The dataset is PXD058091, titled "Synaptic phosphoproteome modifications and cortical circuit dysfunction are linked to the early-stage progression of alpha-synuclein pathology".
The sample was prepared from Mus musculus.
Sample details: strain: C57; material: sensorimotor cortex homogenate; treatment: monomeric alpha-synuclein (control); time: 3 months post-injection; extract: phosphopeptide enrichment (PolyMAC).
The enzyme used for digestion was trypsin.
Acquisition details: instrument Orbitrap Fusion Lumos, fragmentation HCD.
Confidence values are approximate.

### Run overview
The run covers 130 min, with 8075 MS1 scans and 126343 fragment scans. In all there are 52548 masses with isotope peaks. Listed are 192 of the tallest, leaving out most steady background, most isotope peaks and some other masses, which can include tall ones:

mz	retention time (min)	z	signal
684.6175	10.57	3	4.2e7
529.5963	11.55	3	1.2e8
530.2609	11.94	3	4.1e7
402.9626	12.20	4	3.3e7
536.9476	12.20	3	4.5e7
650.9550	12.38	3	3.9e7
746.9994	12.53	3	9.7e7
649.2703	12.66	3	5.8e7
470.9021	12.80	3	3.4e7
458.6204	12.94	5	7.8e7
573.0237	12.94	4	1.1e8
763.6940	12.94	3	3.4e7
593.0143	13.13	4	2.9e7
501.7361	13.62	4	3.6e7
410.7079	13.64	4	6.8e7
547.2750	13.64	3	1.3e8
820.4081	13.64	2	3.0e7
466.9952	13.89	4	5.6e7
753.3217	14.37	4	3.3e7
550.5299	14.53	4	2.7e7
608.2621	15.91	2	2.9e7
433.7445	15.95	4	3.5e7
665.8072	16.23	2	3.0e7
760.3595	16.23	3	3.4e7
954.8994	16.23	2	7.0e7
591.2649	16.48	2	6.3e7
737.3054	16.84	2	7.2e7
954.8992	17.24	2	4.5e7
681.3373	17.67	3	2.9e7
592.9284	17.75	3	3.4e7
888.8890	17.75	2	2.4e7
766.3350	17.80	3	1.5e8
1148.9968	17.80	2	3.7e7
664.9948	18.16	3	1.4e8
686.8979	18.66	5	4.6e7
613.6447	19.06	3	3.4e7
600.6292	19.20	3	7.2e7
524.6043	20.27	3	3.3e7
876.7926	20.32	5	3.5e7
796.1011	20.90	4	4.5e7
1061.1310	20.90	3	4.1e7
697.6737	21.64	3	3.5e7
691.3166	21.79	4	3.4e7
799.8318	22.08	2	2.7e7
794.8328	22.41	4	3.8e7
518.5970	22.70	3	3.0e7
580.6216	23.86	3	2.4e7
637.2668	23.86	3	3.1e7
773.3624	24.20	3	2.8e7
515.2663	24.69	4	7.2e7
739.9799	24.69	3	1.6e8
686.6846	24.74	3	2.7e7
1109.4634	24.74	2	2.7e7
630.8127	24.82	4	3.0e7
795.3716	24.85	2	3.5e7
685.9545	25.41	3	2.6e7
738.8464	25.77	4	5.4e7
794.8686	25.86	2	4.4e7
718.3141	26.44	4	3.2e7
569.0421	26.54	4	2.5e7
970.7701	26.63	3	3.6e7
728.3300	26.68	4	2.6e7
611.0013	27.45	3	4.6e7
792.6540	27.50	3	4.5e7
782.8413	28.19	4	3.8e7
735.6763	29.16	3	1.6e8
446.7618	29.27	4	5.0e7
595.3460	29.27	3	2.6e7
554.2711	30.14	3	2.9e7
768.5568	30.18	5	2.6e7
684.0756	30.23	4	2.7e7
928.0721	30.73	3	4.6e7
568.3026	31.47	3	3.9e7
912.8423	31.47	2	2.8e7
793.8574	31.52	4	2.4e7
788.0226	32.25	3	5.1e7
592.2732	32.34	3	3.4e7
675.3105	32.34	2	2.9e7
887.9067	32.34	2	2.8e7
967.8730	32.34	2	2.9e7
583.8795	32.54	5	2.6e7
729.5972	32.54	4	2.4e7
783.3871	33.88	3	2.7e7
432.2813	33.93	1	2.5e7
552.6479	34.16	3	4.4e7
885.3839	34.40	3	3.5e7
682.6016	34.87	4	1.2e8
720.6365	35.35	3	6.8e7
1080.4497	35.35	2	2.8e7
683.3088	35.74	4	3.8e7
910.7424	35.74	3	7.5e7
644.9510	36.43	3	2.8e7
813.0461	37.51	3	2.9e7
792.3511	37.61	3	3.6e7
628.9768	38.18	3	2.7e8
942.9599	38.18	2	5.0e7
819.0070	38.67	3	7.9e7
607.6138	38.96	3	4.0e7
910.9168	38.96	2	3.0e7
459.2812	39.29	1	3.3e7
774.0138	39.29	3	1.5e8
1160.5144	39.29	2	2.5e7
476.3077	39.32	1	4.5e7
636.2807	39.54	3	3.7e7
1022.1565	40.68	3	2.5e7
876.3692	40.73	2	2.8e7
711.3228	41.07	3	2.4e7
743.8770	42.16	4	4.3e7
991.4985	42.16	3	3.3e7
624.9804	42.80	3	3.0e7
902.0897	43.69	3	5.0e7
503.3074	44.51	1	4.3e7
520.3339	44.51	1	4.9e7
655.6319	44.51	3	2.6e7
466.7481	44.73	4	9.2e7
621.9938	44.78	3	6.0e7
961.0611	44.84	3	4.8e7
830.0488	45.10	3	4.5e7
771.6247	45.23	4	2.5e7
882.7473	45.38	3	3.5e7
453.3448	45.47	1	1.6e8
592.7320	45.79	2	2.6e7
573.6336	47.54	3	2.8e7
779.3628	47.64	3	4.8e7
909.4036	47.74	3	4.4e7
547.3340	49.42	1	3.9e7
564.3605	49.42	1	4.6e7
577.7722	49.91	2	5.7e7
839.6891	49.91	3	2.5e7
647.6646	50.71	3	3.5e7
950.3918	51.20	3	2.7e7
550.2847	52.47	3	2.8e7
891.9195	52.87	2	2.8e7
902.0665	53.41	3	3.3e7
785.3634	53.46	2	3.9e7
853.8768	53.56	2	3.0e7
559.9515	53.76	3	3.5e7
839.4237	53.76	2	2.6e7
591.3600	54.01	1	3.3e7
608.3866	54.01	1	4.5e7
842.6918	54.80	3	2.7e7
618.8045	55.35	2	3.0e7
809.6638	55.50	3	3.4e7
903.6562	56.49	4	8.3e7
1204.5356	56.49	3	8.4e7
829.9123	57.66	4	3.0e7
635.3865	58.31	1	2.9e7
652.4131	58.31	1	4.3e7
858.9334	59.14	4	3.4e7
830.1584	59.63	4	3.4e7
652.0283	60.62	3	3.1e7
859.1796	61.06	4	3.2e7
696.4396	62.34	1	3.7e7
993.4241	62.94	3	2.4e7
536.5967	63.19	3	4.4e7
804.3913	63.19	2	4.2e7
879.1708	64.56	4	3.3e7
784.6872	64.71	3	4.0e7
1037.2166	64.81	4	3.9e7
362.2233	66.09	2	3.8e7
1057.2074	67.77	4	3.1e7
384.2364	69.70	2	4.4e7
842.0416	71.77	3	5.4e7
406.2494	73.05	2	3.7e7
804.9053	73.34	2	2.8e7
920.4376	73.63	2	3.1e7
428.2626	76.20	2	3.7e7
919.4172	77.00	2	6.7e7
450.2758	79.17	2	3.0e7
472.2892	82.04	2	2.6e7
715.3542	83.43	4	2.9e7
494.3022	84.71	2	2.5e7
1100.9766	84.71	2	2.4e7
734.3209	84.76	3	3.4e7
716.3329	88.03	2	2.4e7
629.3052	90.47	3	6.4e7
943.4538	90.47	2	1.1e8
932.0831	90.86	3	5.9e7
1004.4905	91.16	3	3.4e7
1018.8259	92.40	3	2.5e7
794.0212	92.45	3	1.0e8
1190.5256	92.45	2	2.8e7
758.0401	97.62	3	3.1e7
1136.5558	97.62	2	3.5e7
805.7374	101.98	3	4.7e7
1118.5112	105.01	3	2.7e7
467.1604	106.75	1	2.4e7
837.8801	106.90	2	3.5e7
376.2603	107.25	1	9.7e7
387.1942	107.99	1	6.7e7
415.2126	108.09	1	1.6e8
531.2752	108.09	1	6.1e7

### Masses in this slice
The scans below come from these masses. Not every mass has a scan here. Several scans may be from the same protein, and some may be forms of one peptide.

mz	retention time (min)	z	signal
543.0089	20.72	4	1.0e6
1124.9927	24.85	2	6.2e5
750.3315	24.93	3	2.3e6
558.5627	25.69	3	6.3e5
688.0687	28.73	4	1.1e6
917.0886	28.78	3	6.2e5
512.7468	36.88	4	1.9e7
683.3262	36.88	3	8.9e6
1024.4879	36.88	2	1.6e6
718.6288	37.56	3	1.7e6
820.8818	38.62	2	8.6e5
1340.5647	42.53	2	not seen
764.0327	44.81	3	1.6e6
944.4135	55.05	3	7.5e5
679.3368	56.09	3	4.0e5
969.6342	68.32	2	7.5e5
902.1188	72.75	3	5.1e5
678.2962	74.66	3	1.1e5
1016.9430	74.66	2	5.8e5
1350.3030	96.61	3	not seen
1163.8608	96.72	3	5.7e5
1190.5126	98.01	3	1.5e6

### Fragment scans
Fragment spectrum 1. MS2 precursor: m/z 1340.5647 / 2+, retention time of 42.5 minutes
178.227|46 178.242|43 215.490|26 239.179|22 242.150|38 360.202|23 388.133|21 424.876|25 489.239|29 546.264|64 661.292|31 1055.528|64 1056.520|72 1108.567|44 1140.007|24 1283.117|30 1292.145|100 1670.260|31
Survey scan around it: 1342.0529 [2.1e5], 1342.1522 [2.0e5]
First choice: LQSTEFS(ph)PSGSEAGS(ph)PGLQNGEGQR 25% or LQSTEFSPSGS(ph)EAGS(ph)PGLQNGEGQR 10% or LQSTEFSPS(ph)GSEAGS(ph)PGLQNGEGQR 5% or LQS(ph)TEFSPSGSEAGS(ph)PGLQNGEGQR 5% or anything else 55%
Protein: Dematin (Dmtn, Q9WV69), if the peptide is right
Peaks accounted for, taking the likeliest candidate: b(2) (242.150); y(3) (360.202); y(4) (489.239); y(5) (546.264); y(10) (1055.528)

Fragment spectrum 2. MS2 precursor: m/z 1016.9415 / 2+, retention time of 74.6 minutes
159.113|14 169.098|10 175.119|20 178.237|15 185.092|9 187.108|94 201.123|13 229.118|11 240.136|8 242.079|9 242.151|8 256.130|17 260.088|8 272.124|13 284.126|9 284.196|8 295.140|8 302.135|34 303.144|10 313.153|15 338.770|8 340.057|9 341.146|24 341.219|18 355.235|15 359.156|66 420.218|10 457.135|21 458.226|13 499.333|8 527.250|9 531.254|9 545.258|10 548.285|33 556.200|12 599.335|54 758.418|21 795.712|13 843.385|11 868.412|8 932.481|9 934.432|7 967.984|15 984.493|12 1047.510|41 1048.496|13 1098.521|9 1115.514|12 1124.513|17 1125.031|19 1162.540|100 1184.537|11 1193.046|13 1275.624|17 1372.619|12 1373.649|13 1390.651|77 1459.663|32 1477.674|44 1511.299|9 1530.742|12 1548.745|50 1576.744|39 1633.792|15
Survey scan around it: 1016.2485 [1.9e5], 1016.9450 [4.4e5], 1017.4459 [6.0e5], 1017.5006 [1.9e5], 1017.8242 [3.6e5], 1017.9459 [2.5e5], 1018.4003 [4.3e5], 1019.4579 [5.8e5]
First choice: DLYRPLSSDDLDSVGDS(ph)V 99%
Protein: Isoform 2 of Serine/threonine-protein kinase DCLK1 (Dclk1, Q9JLM8-2)
Peaks accounted for: y(2)-H3PO4 (187.108); a(2) (201.123); b(2) (229.118); internal VGD (272.124); y(3)-H3PO4 (302.135); y(4)-H3PO4 (359.156); y(4) (457.135); y(5)-H3PO4 (458.226); b(4)-NH3 (531.254); y(6)-H3PO4 (545.258); b(4) (548.285); y(5) (556.200); b(6) (758.418); b(8) (932.481); b(9) (1047.510); b(10) (1162.540); b(11) (1275.624); b(12)-H2O (1372.619); b(12) (1390.651); b(13)-H2O (1459.663); b(13) (1477.674); a(14) (1548.745); b(14) (1576.744); b(15) (1633.792)

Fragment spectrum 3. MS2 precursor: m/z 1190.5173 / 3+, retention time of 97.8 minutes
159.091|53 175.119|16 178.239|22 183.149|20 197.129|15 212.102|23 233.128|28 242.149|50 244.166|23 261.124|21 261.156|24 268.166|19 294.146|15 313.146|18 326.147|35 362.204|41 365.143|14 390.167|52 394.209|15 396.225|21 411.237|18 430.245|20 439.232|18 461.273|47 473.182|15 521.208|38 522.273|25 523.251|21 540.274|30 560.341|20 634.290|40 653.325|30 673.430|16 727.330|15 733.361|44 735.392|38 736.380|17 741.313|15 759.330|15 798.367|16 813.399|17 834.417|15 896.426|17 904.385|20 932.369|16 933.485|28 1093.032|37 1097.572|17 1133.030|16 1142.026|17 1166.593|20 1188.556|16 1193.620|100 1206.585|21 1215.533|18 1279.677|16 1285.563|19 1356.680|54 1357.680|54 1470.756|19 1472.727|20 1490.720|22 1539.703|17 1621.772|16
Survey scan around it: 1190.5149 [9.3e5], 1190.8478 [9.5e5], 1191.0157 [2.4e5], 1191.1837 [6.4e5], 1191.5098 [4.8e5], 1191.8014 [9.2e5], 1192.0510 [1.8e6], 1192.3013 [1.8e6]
First choice: LQS(ph)TEFS(ph)PSGSEAGS(ph)PGLQIYPYEMLVVTNK 20% or LQST(ph)EFS(ph)PSGSEAGS(ph)PGLQIYPYEMLVVTNK 15% or LQSTEFS(ph)PS(ph)GSEAGS(ph)PGLQIYPYEMLVVTNK 15% or LQSTEFS(ph)PSGS(ph)EAGS(ph)PGLQIYPYEMLVVTNK 10% or anything else 40%
Protein: a variant or close relative of Dematin (Dmtn, Q9WV69), if the peptide is right
Peaks accounted for, taking the likeliest candidate: b(2) (242.149); y(2) (261.156); internal PGL (268.166); y(3) (362.204); internal PYE (390.167); internal PGLQ (396.225); y(4) (461.273); internal PYEM (521.208); y(9)-NH3²⁺ (540.274); y(5) (560.341); internal PYEML (634.290); y(6) (673.430); internal PYEMLV (733.361); y(12)²⁺ (735.392); y(21)²⁺ (1188.556); y(10) (1193.620); y(11) (1356.680); y(11) iso1 (1357.680)

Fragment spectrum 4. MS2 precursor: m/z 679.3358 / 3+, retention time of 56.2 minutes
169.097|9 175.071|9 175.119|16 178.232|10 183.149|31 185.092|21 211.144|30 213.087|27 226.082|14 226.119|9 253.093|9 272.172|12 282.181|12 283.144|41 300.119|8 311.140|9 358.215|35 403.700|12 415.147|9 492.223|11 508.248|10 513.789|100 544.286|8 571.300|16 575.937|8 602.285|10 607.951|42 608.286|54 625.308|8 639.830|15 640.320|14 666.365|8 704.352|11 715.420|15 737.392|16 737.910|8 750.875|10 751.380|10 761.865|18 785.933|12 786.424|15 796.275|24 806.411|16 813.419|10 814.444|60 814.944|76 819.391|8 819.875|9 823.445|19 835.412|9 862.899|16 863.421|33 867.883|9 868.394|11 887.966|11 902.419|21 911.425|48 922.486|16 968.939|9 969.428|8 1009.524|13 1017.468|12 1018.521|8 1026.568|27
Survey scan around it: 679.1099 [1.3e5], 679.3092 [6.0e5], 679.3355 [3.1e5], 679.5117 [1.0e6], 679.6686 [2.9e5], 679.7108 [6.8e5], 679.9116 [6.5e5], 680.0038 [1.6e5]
First choice: YFGPAAALRS(ph)PLSNHAQR 95%
Protein: Mitogen-activated protein kinase kinase kinase 13 (Map3k13, Q1HKZ5)
Peaks accounted for: y(1) (175.119); internal GPA (226.119); a(2) (283.144); b(2) (311.140); y(5)-NH3 (608.286); y(12)-H3PO4²⁺ (666.365); y(13)²⁺ (750.875); y(13)²⁺ iso1 (751.380); y(15)-H3PO4²⁺ (785.933); y(16)-H3PO4²⁺ (814.444); y(16)-H3PO4²⁺ iso1 (814.944); y(8) (922.486)

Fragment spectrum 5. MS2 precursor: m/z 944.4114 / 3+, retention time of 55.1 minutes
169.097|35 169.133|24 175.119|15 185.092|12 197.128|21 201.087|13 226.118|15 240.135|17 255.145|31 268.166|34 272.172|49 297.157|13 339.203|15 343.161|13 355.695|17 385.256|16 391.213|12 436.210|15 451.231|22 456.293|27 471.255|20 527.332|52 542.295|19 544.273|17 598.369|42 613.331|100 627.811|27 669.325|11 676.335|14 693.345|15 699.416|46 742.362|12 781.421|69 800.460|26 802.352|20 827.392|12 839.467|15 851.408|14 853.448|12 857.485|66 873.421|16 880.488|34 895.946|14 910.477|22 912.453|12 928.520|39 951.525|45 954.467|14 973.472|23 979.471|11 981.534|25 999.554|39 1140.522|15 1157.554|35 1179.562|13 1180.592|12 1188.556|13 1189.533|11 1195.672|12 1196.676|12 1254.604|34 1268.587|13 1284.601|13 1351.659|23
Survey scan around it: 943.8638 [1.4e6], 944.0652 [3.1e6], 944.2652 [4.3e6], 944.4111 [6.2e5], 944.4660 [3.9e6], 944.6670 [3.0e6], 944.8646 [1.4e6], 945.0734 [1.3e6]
First choice: S(ph)REC(cam)SLSPKSTS(ph)PPPSPEVWAESR 45% or SREC(cam)SLS(ph)PKSTS(ph)PPPSPEVWAESR 15% or S(ph)REC(cam)SLSPKS(ph)TSPPPSPEVWAESR 10% or S(ph)REC(cam)SLSPKST(ph)SPPPSPEVWAESR 5% or anything else 25%
Protein: Dematin (Dmtn, Q9WV69), if the peptide is right
Peaks accounted for, taking the likeliest candidate: y(1) (175.119); y(11)²⁺ (627.811); y(12)²⁺ (676.335); b(7)-H3PO4 (802.352); y(8) (973.472); y(10)-NH3 (1140.522); y(10) (1157.554); y(11) (1254.604); y(12) (1351.659)

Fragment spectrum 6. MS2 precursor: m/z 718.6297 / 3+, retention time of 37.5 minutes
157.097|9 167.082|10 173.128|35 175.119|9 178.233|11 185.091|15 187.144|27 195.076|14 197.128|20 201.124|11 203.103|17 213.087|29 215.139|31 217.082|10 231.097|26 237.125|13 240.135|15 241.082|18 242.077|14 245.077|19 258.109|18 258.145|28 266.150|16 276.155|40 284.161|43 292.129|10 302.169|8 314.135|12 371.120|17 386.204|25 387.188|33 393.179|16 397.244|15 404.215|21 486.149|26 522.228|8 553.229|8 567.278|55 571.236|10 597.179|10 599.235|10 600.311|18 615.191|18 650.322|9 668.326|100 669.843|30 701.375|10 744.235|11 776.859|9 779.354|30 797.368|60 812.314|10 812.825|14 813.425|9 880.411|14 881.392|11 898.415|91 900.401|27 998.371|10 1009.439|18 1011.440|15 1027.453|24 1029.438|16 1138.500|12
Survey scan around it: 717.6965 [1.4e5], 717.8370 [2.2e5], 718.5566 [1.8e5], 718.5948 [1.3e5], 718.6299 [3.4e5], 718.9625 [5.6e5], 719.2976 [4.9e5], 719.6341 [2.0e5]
First choice: LTSIGS(ph)DEDEETETYQEK 75% or LTS(ph)IGSDEDEETETYQEK 20%
Protein: Solute carrier family 12 member 6 (Slc12a6, Q924N4)
Peaks accounted for, taking the likeliest candidate: internal SI-CO (173.128); a(2) (187.144); b(2)-H2O (197.128); internal SI (201.124); internal ET-CO (203.103); internal ET-H2O (213.087); b(2) (215.139); internal DE-CO (217.082); internal ET (231.097); internal DE (245.077); internal QE (258.109); y(2)-H2O (258.145); y(2) (276.155); b(3)-H2O (284.161); internal YQ (292.129); b(3) (302.169); y(3)-H2O (386.204); y(3)-NH3 (387.188); internal TYQ (393.179); b(4)-H2O (397.244); y(3) (404.215); y(4) (567.278); y(5) (668.326); y(6)-H2O (779.354); y(6) (797.368); y(7)-H2O (880.411); y(7)-NH3 (881.392); y(7) (898.415); b(9)-H3PO4 (900.401); b(9) (998.371); y(8)-H2O (1009.439); y(8) (1027.453); b(10)-H3PO4 (1029.438); y(9)-H2O (1138.500)

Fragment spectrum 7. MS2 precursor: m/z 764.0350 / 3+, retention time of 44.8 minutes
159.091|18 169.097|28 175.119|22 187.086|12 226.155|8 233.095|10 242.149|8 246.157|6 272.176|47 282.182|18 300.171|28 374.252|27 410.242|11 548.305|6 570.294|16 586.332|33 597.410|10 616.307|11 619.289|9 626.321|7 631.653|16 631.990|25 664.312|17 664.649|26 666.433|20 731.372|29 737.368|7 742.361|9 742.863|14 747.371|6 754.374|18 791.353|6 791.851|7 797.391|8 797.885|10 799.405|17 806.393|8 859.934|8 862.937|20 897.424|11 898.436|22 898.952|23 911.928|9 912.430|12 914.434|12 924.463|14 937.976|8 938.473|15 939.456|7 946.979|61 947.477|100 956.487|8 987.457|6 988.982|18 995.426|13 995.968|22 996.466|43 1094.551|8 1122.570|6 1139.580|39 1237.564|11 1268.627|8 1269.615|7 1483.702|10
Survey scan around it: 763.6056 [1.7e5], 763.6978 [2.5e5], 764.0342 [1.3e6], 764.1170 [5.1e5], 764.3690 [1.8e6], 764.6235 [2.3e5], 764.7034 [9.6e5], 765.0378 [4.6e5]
First choice: IWPALQSQEPKDSGS(ph)PDKAR 80% or IWPALQSQEPKDS(ph)GSPDKAR 20%
Protein: Serine/threonine-protein kinase WNK2 (Wnk2, Q3UH66)
Peaks accounted for, taking the likeliest candidate: W immonium (159.091); internal PA (169.097); y(1) (175.119); internal PK (226.155); internal LQ (242.149); y(2) (246.157); a(2) (272.176); internal PAL (282.182); b(2) (300.171); y(3) (374.252); internal PALQ (410.242); y(11)-H3PO4²⁺ (570.294); y(5) (586.332); y(11)²⁺ (619.289); y(18)³⁺ (664.312); y(18)³⁺ iso1 (664.649); precursor-H3PO4³⁺ (731.372); y(14)-H3PO4²⁺ (742.361); y(14)-H3PO4²⁺ iso1 (742.863); y(14)²⁺ (791.353); y(14)²⁺ iso1 (791.851); y(8)-H3PO4 (799.405); y(15)-H3PO4²⁺ (806.393); y(16)-H3PO4²⁺ (862.937); y(16)²⁺ (911.928); y(16)²⁺ iso1 (912.430); y(9)-H3PO4 (914.434); y(18)-H3PO4²⁺ (946.979); y(18)-H3PO4²⁺ iso1 (947.477); y(18)-NH3²⁺ (987.457); y(18)²⁺ (995.968); y(18)²⁺ iso1 (996.466); y(11)-H3PO4 (1139.580); y(11) (1237.564); y(12)-H3PO4 (1268.627); y(14)-H3PO4 (1483.702)

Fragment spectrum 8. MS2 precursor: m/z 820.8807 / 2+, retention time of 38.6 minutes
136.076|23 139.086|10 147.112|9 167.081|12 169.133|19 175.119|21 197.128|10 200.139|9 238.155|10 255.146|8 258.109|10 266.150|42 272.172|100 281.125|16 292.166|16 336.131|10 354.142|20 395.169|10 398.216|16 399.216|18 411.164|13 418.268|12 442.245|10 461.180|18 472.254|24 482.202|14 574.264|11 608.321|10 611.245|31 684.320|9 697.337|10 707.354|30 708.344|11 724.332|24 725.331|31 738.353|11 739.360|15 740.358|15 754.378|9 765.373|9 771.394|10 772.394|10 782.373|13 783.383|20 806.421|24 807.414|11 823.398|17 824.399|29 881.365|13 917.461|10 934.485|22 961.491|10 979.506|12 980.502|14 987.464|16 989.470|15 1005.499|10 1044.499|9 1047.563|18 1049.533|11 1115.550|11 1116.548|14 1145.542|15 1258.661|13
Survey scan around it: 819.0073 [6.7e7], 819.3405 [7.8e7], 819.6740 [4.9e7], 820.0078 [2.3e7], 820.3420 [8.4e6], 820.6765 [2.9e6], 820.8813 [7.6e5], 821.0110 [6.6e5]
First choice: QSS(ph)PNLQVSSDGTLK 65% or QS(ph)SPNLQVSSDGTLK 25%
Protein: Protocadherin gamma-C5 (Pcdhgc5, Q91XW9)
Peaks accounted for, taking the likeliest candidate: y(1) (147.112); y(4) (418.268); y(7) (707.354); y(8) (806.421); y(9)-NH3 (917.461); y(9) (934.485); y(10) (1047.563); y(12) (1258.661)

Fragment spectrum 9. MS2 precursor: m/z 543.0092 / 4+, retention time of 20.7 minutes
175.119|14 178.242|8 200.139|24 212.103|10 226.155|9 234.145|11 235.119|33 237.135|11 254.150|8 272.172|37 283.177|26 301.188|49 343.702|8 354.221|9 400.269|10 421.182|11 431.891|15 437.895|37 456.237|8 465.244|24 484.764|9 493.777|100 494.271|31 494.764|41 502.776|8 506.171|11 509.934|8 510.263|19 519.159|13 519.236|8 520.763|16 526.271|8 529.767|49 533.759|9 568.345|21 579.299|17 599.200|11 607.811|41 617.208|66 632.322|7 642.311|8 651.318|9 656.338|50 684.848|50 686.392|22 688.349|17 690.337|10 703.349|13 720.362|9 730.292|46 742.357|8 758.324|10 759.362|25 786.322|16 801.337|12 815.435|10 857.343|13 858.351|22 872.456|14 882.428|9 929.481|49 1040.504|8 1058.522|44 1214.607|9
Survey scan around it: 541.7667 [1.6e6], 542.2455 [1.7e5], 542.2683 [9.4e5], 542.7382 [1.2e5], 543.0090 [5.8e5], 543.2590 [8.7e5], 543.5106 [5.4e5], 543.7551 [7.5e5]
First choice: HPS(ph)SQLAGPGVEGGEGTQKPR 80% or HPSS(ph)QLAGPGVEGGEGTQKPR 20%
Protein: Proline-rich transmembrane protein 2 (Prrt2, E9PUL5)
Peaks accounted for, taking the likeliest candidate: y(1) (175.119); internal GPG (212.103); internal KP (226.155); b(2) (235.119); internal PGV (254.150); y(2) (272.172); y(6)²⁺ (343.702); y(3) (400.269); y(13)³⁺ (437.895); y(9)-H2O²⁺ (456.237); y(9)²⁺ (465.244); b(5)-H3PO4 (519.236); y(10)-H2O²⁺ (520.763); y(10)²⁺ (529.767); y(11)²⁺ (579.299); b(5)-H2O (599.200); y(12)²⁺ (607.811); b(5) (617.208); b(6)-H3PO4 (632.322); y(13)²⁺ (656.338); y(14)²⁺ (684.848); y(6) (686.392); b(7)-H3PO4 (703.349); y(15)²⁺ (720.362); b(6) (730.292); b(7) (801.337); y(7) (815.435); b(8) (858.351); y(8) (872.456); y(9) (929.481); y(10)-H2O (1040.504); y(10) (1058.522); y(12) (1214.607)

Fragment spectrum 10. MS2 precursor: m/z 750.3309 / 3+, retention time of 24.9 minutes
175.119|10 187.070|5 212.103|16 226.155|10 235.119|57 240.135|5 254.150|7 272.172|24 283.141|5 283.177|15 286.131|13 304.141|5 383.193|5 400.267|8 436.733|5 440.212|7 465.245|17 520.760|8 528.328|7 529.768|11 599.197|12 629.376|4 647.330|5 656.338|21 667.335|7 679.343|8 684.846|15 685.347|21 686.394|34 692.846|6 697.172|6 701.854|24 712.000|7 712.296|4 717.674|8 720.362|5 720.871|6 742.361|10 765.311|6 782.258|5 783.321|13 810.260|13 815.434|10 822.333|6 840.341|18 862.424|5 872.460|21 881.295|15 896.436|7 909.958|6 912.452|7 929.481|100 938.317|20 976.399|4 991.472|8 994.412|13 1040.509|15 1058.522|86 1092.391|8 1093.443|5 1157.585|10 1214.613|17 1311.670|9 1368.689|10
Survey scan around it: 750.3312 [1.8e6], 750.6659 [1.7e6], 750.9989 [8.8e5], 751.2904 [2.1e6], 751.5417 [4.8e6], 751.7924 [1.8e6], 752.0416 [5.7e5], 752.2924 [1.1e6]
First choice: HPS(ph)S(ph)QLAGPGVEGGEGTQKPR 99%
Protein: Proline-rich transmembrane protein 2 (Prrt2, E9PUL5)
Peaks accounted for: y(1) (175.119); internal EG (187.070); internal GPG (212.103); internal KP (226.155); b(2) (235.119); internal PGV (254.150); y(2) (272.172); internal AGPG (283.141); b(3)-H3PO4 (304.141); internal PGVE (383.193); y(3) (400.267); y(8)²⁺ (436.733); internal PGVEG (440.212); y(9)²⁺ (465.245); y(10)-H2O²⁺ (520.760); y(4) (528.328); y(10)²⁺ (529.768); b(5)-H3PO4 (599.197); y(5) (629.376); y(13)-H2O²⁺ (647.330); y(13)²⁺ (656.338); y(14)²⁺ (684.846); y(14)²⁺ iso1 (685.347); y(6) (686.394); b(5) (697.172); precursor-H3PO4³⁺ (717.674); y(15)²⁺ (720.362); b(7)-H3PO4 (783.321); b(6) (810.260); y(7) (815.434); b(8)-H3PO4 (840.341); y(8) (872.460); b(7) (881.295); y(9)-NH3 (912.452); y(9) (929.481); b(8) (938.317); b(10)-H3PO4 (994.412); y(10)-H2O (1040.509); y(10) (1058.522); b(10) (1092.391); y(11) (1157.585); y(12) (1214.613); y(13) (1311.670); y(14) (1368.689)

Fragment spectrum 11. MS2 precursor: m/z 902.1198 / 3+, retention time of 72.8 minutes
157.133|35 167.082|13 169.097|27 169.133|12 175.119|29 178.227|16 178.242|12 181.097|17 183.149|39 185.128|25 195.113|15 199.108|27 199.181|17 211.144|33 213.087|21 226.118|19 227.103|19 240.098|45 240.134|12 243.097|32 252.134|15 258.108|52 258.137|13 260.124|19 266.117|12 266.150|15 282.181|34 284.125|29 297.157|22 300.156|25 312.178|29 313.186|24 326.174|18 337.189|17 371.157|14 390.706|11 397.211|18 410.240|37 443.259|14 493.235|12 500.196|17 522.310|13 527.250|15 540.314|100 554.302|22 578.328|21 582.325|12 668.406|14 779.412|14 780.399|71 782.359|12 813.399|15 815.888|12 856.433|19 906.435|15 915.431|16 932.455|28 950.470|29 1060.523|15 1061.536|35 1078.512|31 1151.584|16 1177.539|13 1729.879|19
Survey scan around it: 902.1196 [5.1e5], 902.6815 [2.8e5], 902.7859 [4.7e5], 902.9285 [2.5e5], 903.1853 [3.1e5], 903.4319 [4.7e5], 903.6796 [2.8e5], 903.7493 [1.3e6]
First choice: ALDPAPLAQPTPLGSVQTS(ph)PELEHR 80% or ALDPAPLAQPTPLGSVQT(ph)SPELEHR 10%
Protein: Transmembrane protein 266 (Tmem266, Q8BZB3)
Peaks accounted for, taking the likeliest candidate: a(2) (157.133); y(1) (175.119); b(2) (185.128); internal PAP (266.150); internal APL (282.181); internal DPA (284.125); internal AQP (297.157); b(3) (300.156); y(2) (312.178); internal LAQ (313.186); internal LDP (326.174); y(6)²⁺ (390.706); b(4) (397.211); internal PLAQ (410.240); y(4) (554.302); internal PAPLAQ (578.328); internal PLGSVQ (582.325); y(6) (780.399); y(8)-H3PO4 (950.470); y(16)-H3PO4 (1729.879)

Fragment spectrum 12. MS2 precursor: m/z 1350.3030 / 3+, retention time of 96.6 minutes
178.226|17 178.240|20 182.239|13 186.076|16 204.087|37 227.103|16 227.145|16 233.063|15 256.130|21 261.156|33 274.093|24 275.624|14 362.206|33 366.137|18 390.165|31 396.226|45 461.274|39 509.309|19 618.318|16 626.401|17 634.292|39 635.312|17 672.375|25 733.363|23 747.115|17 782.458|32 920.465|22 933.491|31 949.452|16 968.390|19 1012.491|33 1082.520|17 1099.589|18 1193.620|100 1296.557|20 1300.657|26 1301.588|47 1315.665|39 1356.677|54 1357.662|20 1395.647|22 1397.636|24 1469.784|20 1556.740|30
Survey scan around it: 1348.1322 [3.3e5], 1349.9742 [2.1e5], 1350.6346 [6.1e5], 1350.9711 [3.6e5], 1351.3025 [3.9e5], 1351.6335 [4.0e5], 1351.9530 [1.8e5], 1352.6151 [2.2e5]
First choice: TTLS(ph)RLQSTEFS(ph)PSGSEAGSPGLQIYPYEMLVVTNK selected as M+1 15% or TTLS(ph)RLQSTEFSPSGSEAGS(ph)PGLQIYPYEMLVVTNK selected as M+1 10% or TT(ph)LSRLQSTEFS(ph)PSGSEAGSPGLQIYPYEMLVVTNK selected as M+1 10% or T(ph)TLSRLQSTEFS(ph)PSGSEAGSPGLQIYPYEMLVVTNK selected as M+1 10% or anything else 55%
Protein: a variant or close relative of Dematin (Dmtn, Q9WV69), if the peptide is right
Peaks accounted for, taking the likeliest candidate: y(2) (261.156); y(3) (362.206); internal PYE (390.165); internal PGLQ (396.226); y(4) (461.274); internal PGLQI (509.309); internal PYEML (634.292); internal PGLQIY (672.375); internal PYEMLV (733.363); b(7)-H3PO4 (782.458); y(8) (933.491); b(8)-H2O (949.452); b(10)-H3PO4 (1099.589); y(10) (1193.620); y(11) (1356.677); y(12) (1469.784)

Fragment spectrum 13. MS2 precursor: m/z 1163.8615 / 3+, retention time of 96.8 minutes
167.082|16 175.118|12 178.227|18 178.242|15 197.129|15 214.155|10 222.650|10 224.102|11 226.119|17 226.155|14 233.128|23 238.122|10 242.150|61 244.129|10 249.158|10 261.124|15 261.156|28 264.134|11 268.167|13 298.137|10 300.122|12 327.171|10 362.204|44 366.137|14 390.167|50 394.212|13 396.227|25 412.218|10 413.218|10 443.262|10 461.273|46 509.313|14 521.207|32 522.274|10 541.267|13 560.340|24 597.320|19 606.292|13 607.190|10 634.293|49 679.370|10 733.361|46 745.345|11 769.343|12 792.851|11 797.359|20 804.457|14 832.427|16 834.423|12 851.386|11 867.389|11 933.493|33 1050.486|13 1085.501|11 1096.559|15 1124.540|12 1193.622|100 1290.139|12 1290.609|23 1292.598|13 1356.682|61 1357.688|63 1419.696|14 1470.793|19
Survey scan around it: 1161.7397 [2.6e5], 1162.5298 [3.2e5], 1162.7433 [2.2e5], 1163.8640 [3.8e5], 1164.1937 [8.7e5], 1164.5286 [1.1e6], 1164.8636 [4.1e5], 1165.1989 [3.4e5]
First choice: LQSTEFS(ph)PSGSEAGS(ph)PGLQIYPYEMLVVTNK 45% or LQSTEFS(ph)PS(ph)GSEAGSPGLQIYPYEMLVVTNK 5% or LQSTEFSPS(ph)GSEAGS(ph)PGLQIYPYEMLVVTNK 5% or LQSTEFS(ph)PSGS(ph)EAGSPGLQIYPYEMLVVTNK 5% or anything else 40%
Protein: a variant or close relative of Dematin (Dmtn, Q9WV69), if the peptide is right
Peaks accounted for, taking the likeliest candidate: a(2) (214.155); b(2) (242.150); y(2)-NH3 (244.129); y(2) (261.156); internal PGL (268.167); y(3) (362.204); internal PYE (390.167); internal PGLQ (396.227); b(4)-H2O (412.218); y(4)-H2O (443.262); y(4) (461.273); internal PYEM (521.207); b(5)-H2O (541.267); y(5) (560.340); y(10)²⁺ (597.320); internal PYEML (634.293); internal PYEMLV (733.361); y(7) (804.457); y(8) (933.493); y(9) (1096.559); y(10) (1193.622); y(11) (1356.682); y(11) iso1 (1357.688)

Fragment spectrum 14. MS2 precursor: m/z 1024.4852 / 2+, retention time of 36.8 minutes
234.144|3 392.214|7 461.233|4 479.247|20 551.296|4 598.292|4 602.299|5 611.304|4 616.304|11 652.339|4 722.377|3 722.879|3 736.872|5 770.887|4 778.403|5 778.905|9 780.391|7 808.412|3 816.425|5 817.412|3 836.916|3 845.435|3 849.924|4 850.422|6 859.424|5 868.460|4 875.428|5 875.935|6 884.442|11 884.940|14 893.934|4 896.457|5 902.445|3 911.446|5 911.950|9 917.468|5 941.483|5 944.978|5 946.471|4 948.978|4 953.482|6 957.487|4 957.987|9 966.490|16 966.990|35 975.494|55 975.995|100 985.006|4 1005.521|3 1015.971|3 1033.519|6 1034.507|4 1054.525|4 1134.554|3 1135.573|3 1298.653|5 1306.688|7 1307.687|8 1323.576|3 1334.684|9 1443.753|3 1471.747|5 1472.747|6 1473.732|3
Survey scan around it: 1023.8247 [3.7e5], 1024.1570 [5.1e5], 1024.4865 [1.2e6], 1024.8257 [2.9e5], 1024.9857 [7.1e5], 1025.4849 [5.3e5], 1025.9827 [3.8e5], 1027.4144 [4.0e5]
First choice: S(ph)LPDRTPFHTSLHSGTSK 98%
Protein: Dematin (Dmtn, Q9WV69)
Peaks accounted for: y(2) (234.144); y(4) (392.214); y(5)-H2O (461.233); y(5) (479.247); b(5)-H3PO4 (551.296); y(6)-H2O (598.292); b(11)-H3PO4²⁺ (611.304); y(6) (616.304); b(6)-H3PO4 (652.339); y(14)²⁺ (778.403); y(14)²⁺ iso1 (778.905); y(8) (816.425); y(16)-NH3²⁺ (875.935); y(16)²⁺ (884.442); y(16)²⁺ iso1 (884.940); b(8)-H3PO4 (896.457); b(17)-H3PO4²⁺ (902.445); y(9) (917.468); precursor-H3PO4²⁺ (975.494); precursor-H3PO4²⁺ iso1 (975.995); precursor-NH3²⁺ (1015.971); b(9)-H3PO4 (1033.519); y(10) (1054.525); y(12) (1298.653); b(12)-H3PO4 (1334.684); b(13)-H3PO4 (1471.747); b(13)-H3PO4 iso1 (1472.747)

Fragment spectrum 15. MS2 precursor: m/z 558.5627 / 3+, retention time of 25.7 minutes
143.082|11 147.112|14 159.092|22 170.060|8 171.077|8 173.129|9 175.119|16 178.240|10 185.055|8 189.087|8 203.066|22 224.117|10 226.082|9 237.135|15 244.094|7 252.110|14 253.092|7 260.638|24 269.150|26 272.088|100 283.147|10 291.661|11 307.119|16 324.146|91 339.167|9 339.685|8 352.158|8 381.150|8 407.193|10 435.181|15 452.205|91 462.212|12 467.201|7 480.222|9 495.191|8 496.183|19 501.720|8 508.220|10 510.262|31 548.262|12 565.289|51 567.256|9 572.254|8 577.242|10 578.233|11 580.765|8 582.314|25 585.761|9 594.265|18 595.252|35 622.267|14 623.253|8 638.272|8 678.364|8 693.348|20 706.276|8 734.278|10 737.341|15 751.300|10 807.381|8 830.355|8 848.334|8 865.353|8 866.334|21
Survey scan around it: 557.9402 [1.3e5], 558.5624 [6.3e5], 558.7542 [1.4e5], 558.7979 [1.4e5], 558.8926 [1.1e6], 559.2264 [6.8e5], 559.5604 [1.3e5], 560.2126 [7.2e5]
First choice: WHQLQNENHVSS(ph)D 70% or WHQLQNENHVS(ph)SD 30%
Protein: Rabphilin-3A (Rph3a, P47708)
Peaks accounted for, taking the likeliest candidate: W immonium (159.092); y(2)-H3PO4 (203.066); b(4)²⁺ (283.147); b(2) (324.146); internal ENH (381.150); b(3)-NH3 (435.181); b(3) (452.205); internal ENHV (480.222); internal NENH (495.191); b(4)-NH3 (548.262); b(4) (565.289); b(9)-NH3²⁺ (585.761); b(9)²⁺ (594.265); b(5) (693.348)

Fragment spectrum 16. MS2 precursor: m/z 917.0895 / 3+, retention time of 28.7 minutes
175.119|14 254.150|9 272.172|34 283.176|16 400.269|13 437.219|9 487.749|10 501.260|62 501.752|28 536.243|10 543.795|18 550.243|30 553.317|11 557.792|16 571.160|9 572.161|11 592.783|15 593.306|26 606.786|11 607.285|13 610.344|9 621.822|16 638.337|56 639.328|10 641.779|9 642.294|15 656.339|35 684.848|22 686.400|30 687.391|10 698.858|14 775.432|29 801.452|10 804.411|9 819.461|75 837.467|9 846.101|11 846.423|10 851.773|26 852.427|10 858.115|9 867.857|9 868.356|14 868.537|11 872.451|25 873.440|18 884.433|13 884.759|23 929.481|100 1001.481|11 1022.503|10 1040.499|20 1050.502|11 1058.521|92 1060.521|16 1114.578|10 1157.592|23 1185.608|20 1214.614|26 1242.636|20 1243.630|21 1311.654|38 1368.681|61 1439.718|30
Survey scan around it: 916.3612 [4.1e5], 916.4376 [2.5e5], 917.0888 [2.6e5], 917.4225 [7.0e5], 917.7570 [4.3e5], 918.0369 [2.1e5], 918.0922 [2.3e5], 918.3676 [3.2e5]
Relative to scan 10, the neutral mass is about 500.28 Da heavier. Recurring here: that scan's y(9), y(10), y(11), y(12), y(13), y(13)²⁺, y(14) and y(14)²⁺.
First choice: GSLSRHPS(ph)S(ph)QLAGPGVEGGEGTQKPR 90%
Protein: Proline-rich transmembrane protein 2 (Prrt2, E9PUL5)
Peaks accounted for: y(1) (175.119); internal PGV (254.150); y(2) (272.172); y(3) (400.269); b(10)-H3PO4²⁺ (550.243); b(11)-H3PO4²⁺ (606.786); b(11)-H3PO4²⁺ iso1 (607.285); a(6) (610.344); b(6) (638.337); b(12)-H3PO4²⁺ (642.294); y(13)²⁺ (656.339); y(14)²⁺ (684.848); y(6) (686.400); b(8)-H3PO4 (804.411); y(8) (872.451); precursor-H3PO4³⁺ (884.433); precursor-H3PO4³⁺ iso1 (884.759); y(9) (929.481); y(10) (1058.521); y(11) (1157.592); y(12) (1214.614); y(13) (1311.654); y(14) (1368.681); y(15) (1439.718)

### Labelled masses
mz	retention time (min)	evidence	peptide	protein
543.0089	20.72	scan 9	HPS(ph)SQLAGPGVEGGEGTQKPR (site uncertain)	Prrt2
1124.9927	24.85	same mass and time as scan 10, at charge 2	HPS(ph)S(ph)QLAGPGVEGGEGTQKPR	Prrt2
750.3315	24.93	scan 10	HPS(ph)S(ph)QLAGPGVEGGEGTQKPR	Prrt2
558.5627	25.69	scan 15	WHQLQNENHVSS(ph)D (site uncertain)	Rph3a
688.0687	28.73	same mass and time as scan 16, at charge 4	GSLSRHPS(ph)S(ph)QLAGPGVEGGEGTQKPR	Prrt2
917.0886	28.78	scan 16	GSLSRHPS(ph)S(ph)QLAGPGVEGGEGTQKPR	Prrt2
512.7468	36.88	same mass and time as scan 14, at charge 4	S(ph)LPDRTPFHTSLHSGTSK	Dmtn
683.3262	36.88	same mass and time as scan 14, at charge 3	S(ph)LPDRTPFHTSLHSGTSK	Dmtn
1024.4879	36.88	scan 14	S(ph)LPDRTPFHTSLHSGTSK	Dmtn
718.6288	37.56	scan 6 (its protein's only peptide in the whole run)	LTSIGS(ph)DEDEETETYQEK (site uncertain)	Slc12a6 (rests on one peptide)
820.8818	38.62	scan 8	QSS(ph)PNLQVSSDGTLK (site uncertain)	Pcdhgc5
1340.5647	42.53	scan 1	LQSTEFS(ph)PSGSEAGS(ph)PGLQNGEGQR (only a guess)	Dmtn, if the peptide is right
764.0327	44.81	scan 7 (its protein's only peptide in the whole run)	IWPALQSQEPKDSGS(ph)PDKAR (site uncertain)	Wnk2 (rests on one peptide)
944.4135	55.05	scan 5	S(ph)REC(cam)SLSPKSTS(ph)PPPSPEVWAESR (only a guess)	Dmtn, if the peptide is right
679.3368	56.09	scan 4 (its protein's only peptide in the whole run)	YFGPAAALRS(ph)PLSNHAQR	Map3k13 (rests on one peptide)
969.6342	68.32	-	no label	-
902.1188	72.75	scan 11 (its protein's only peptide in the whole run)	ALDPAPLAQPTPLGSVQTS(ph)PELEHR (site uncertain)	Tmem266 (rests on one peptide)
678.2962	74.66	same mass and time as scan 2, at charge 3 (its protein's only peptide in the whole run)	DLYRPLSSDDLDSVGDS(ph)V	Dclk1 (rests on one peptide)
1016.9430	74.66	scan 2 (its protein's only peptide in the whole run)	DLYRPLSSDDLDSVGDS(ph)V	Dclk1 (rests on one peptide)
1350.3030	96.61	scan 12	TTLS(ph)RLQSTEFS(ph)PSGSEAGSPGLQIYPYEMLVVTNK selected as M+1 (only a guess)	a variant or close relative of Dmtn, if the peptide is right
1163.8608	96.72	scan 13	LQSTEFS(ph)PSGSEAGS(ph)PGLQIYPYEMLVVTNK (only a guess)	a variant or close relative of Dmtn, if the peptide is right
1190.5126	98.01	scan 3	LQS(ph)TEFS(ph)PSGSEAGS(ph)PGLQIYPYEMLVVTNK (only a guess)	a variant or close relative of Dmtn, if the peptide is right

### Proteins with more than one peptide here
- Scans 9, 10 and 16: 2 peptides of Proline-rich transmembrane protein 2 (Prrt2, E9PUL5). These scans cover residues 247-272 of its 346 residues.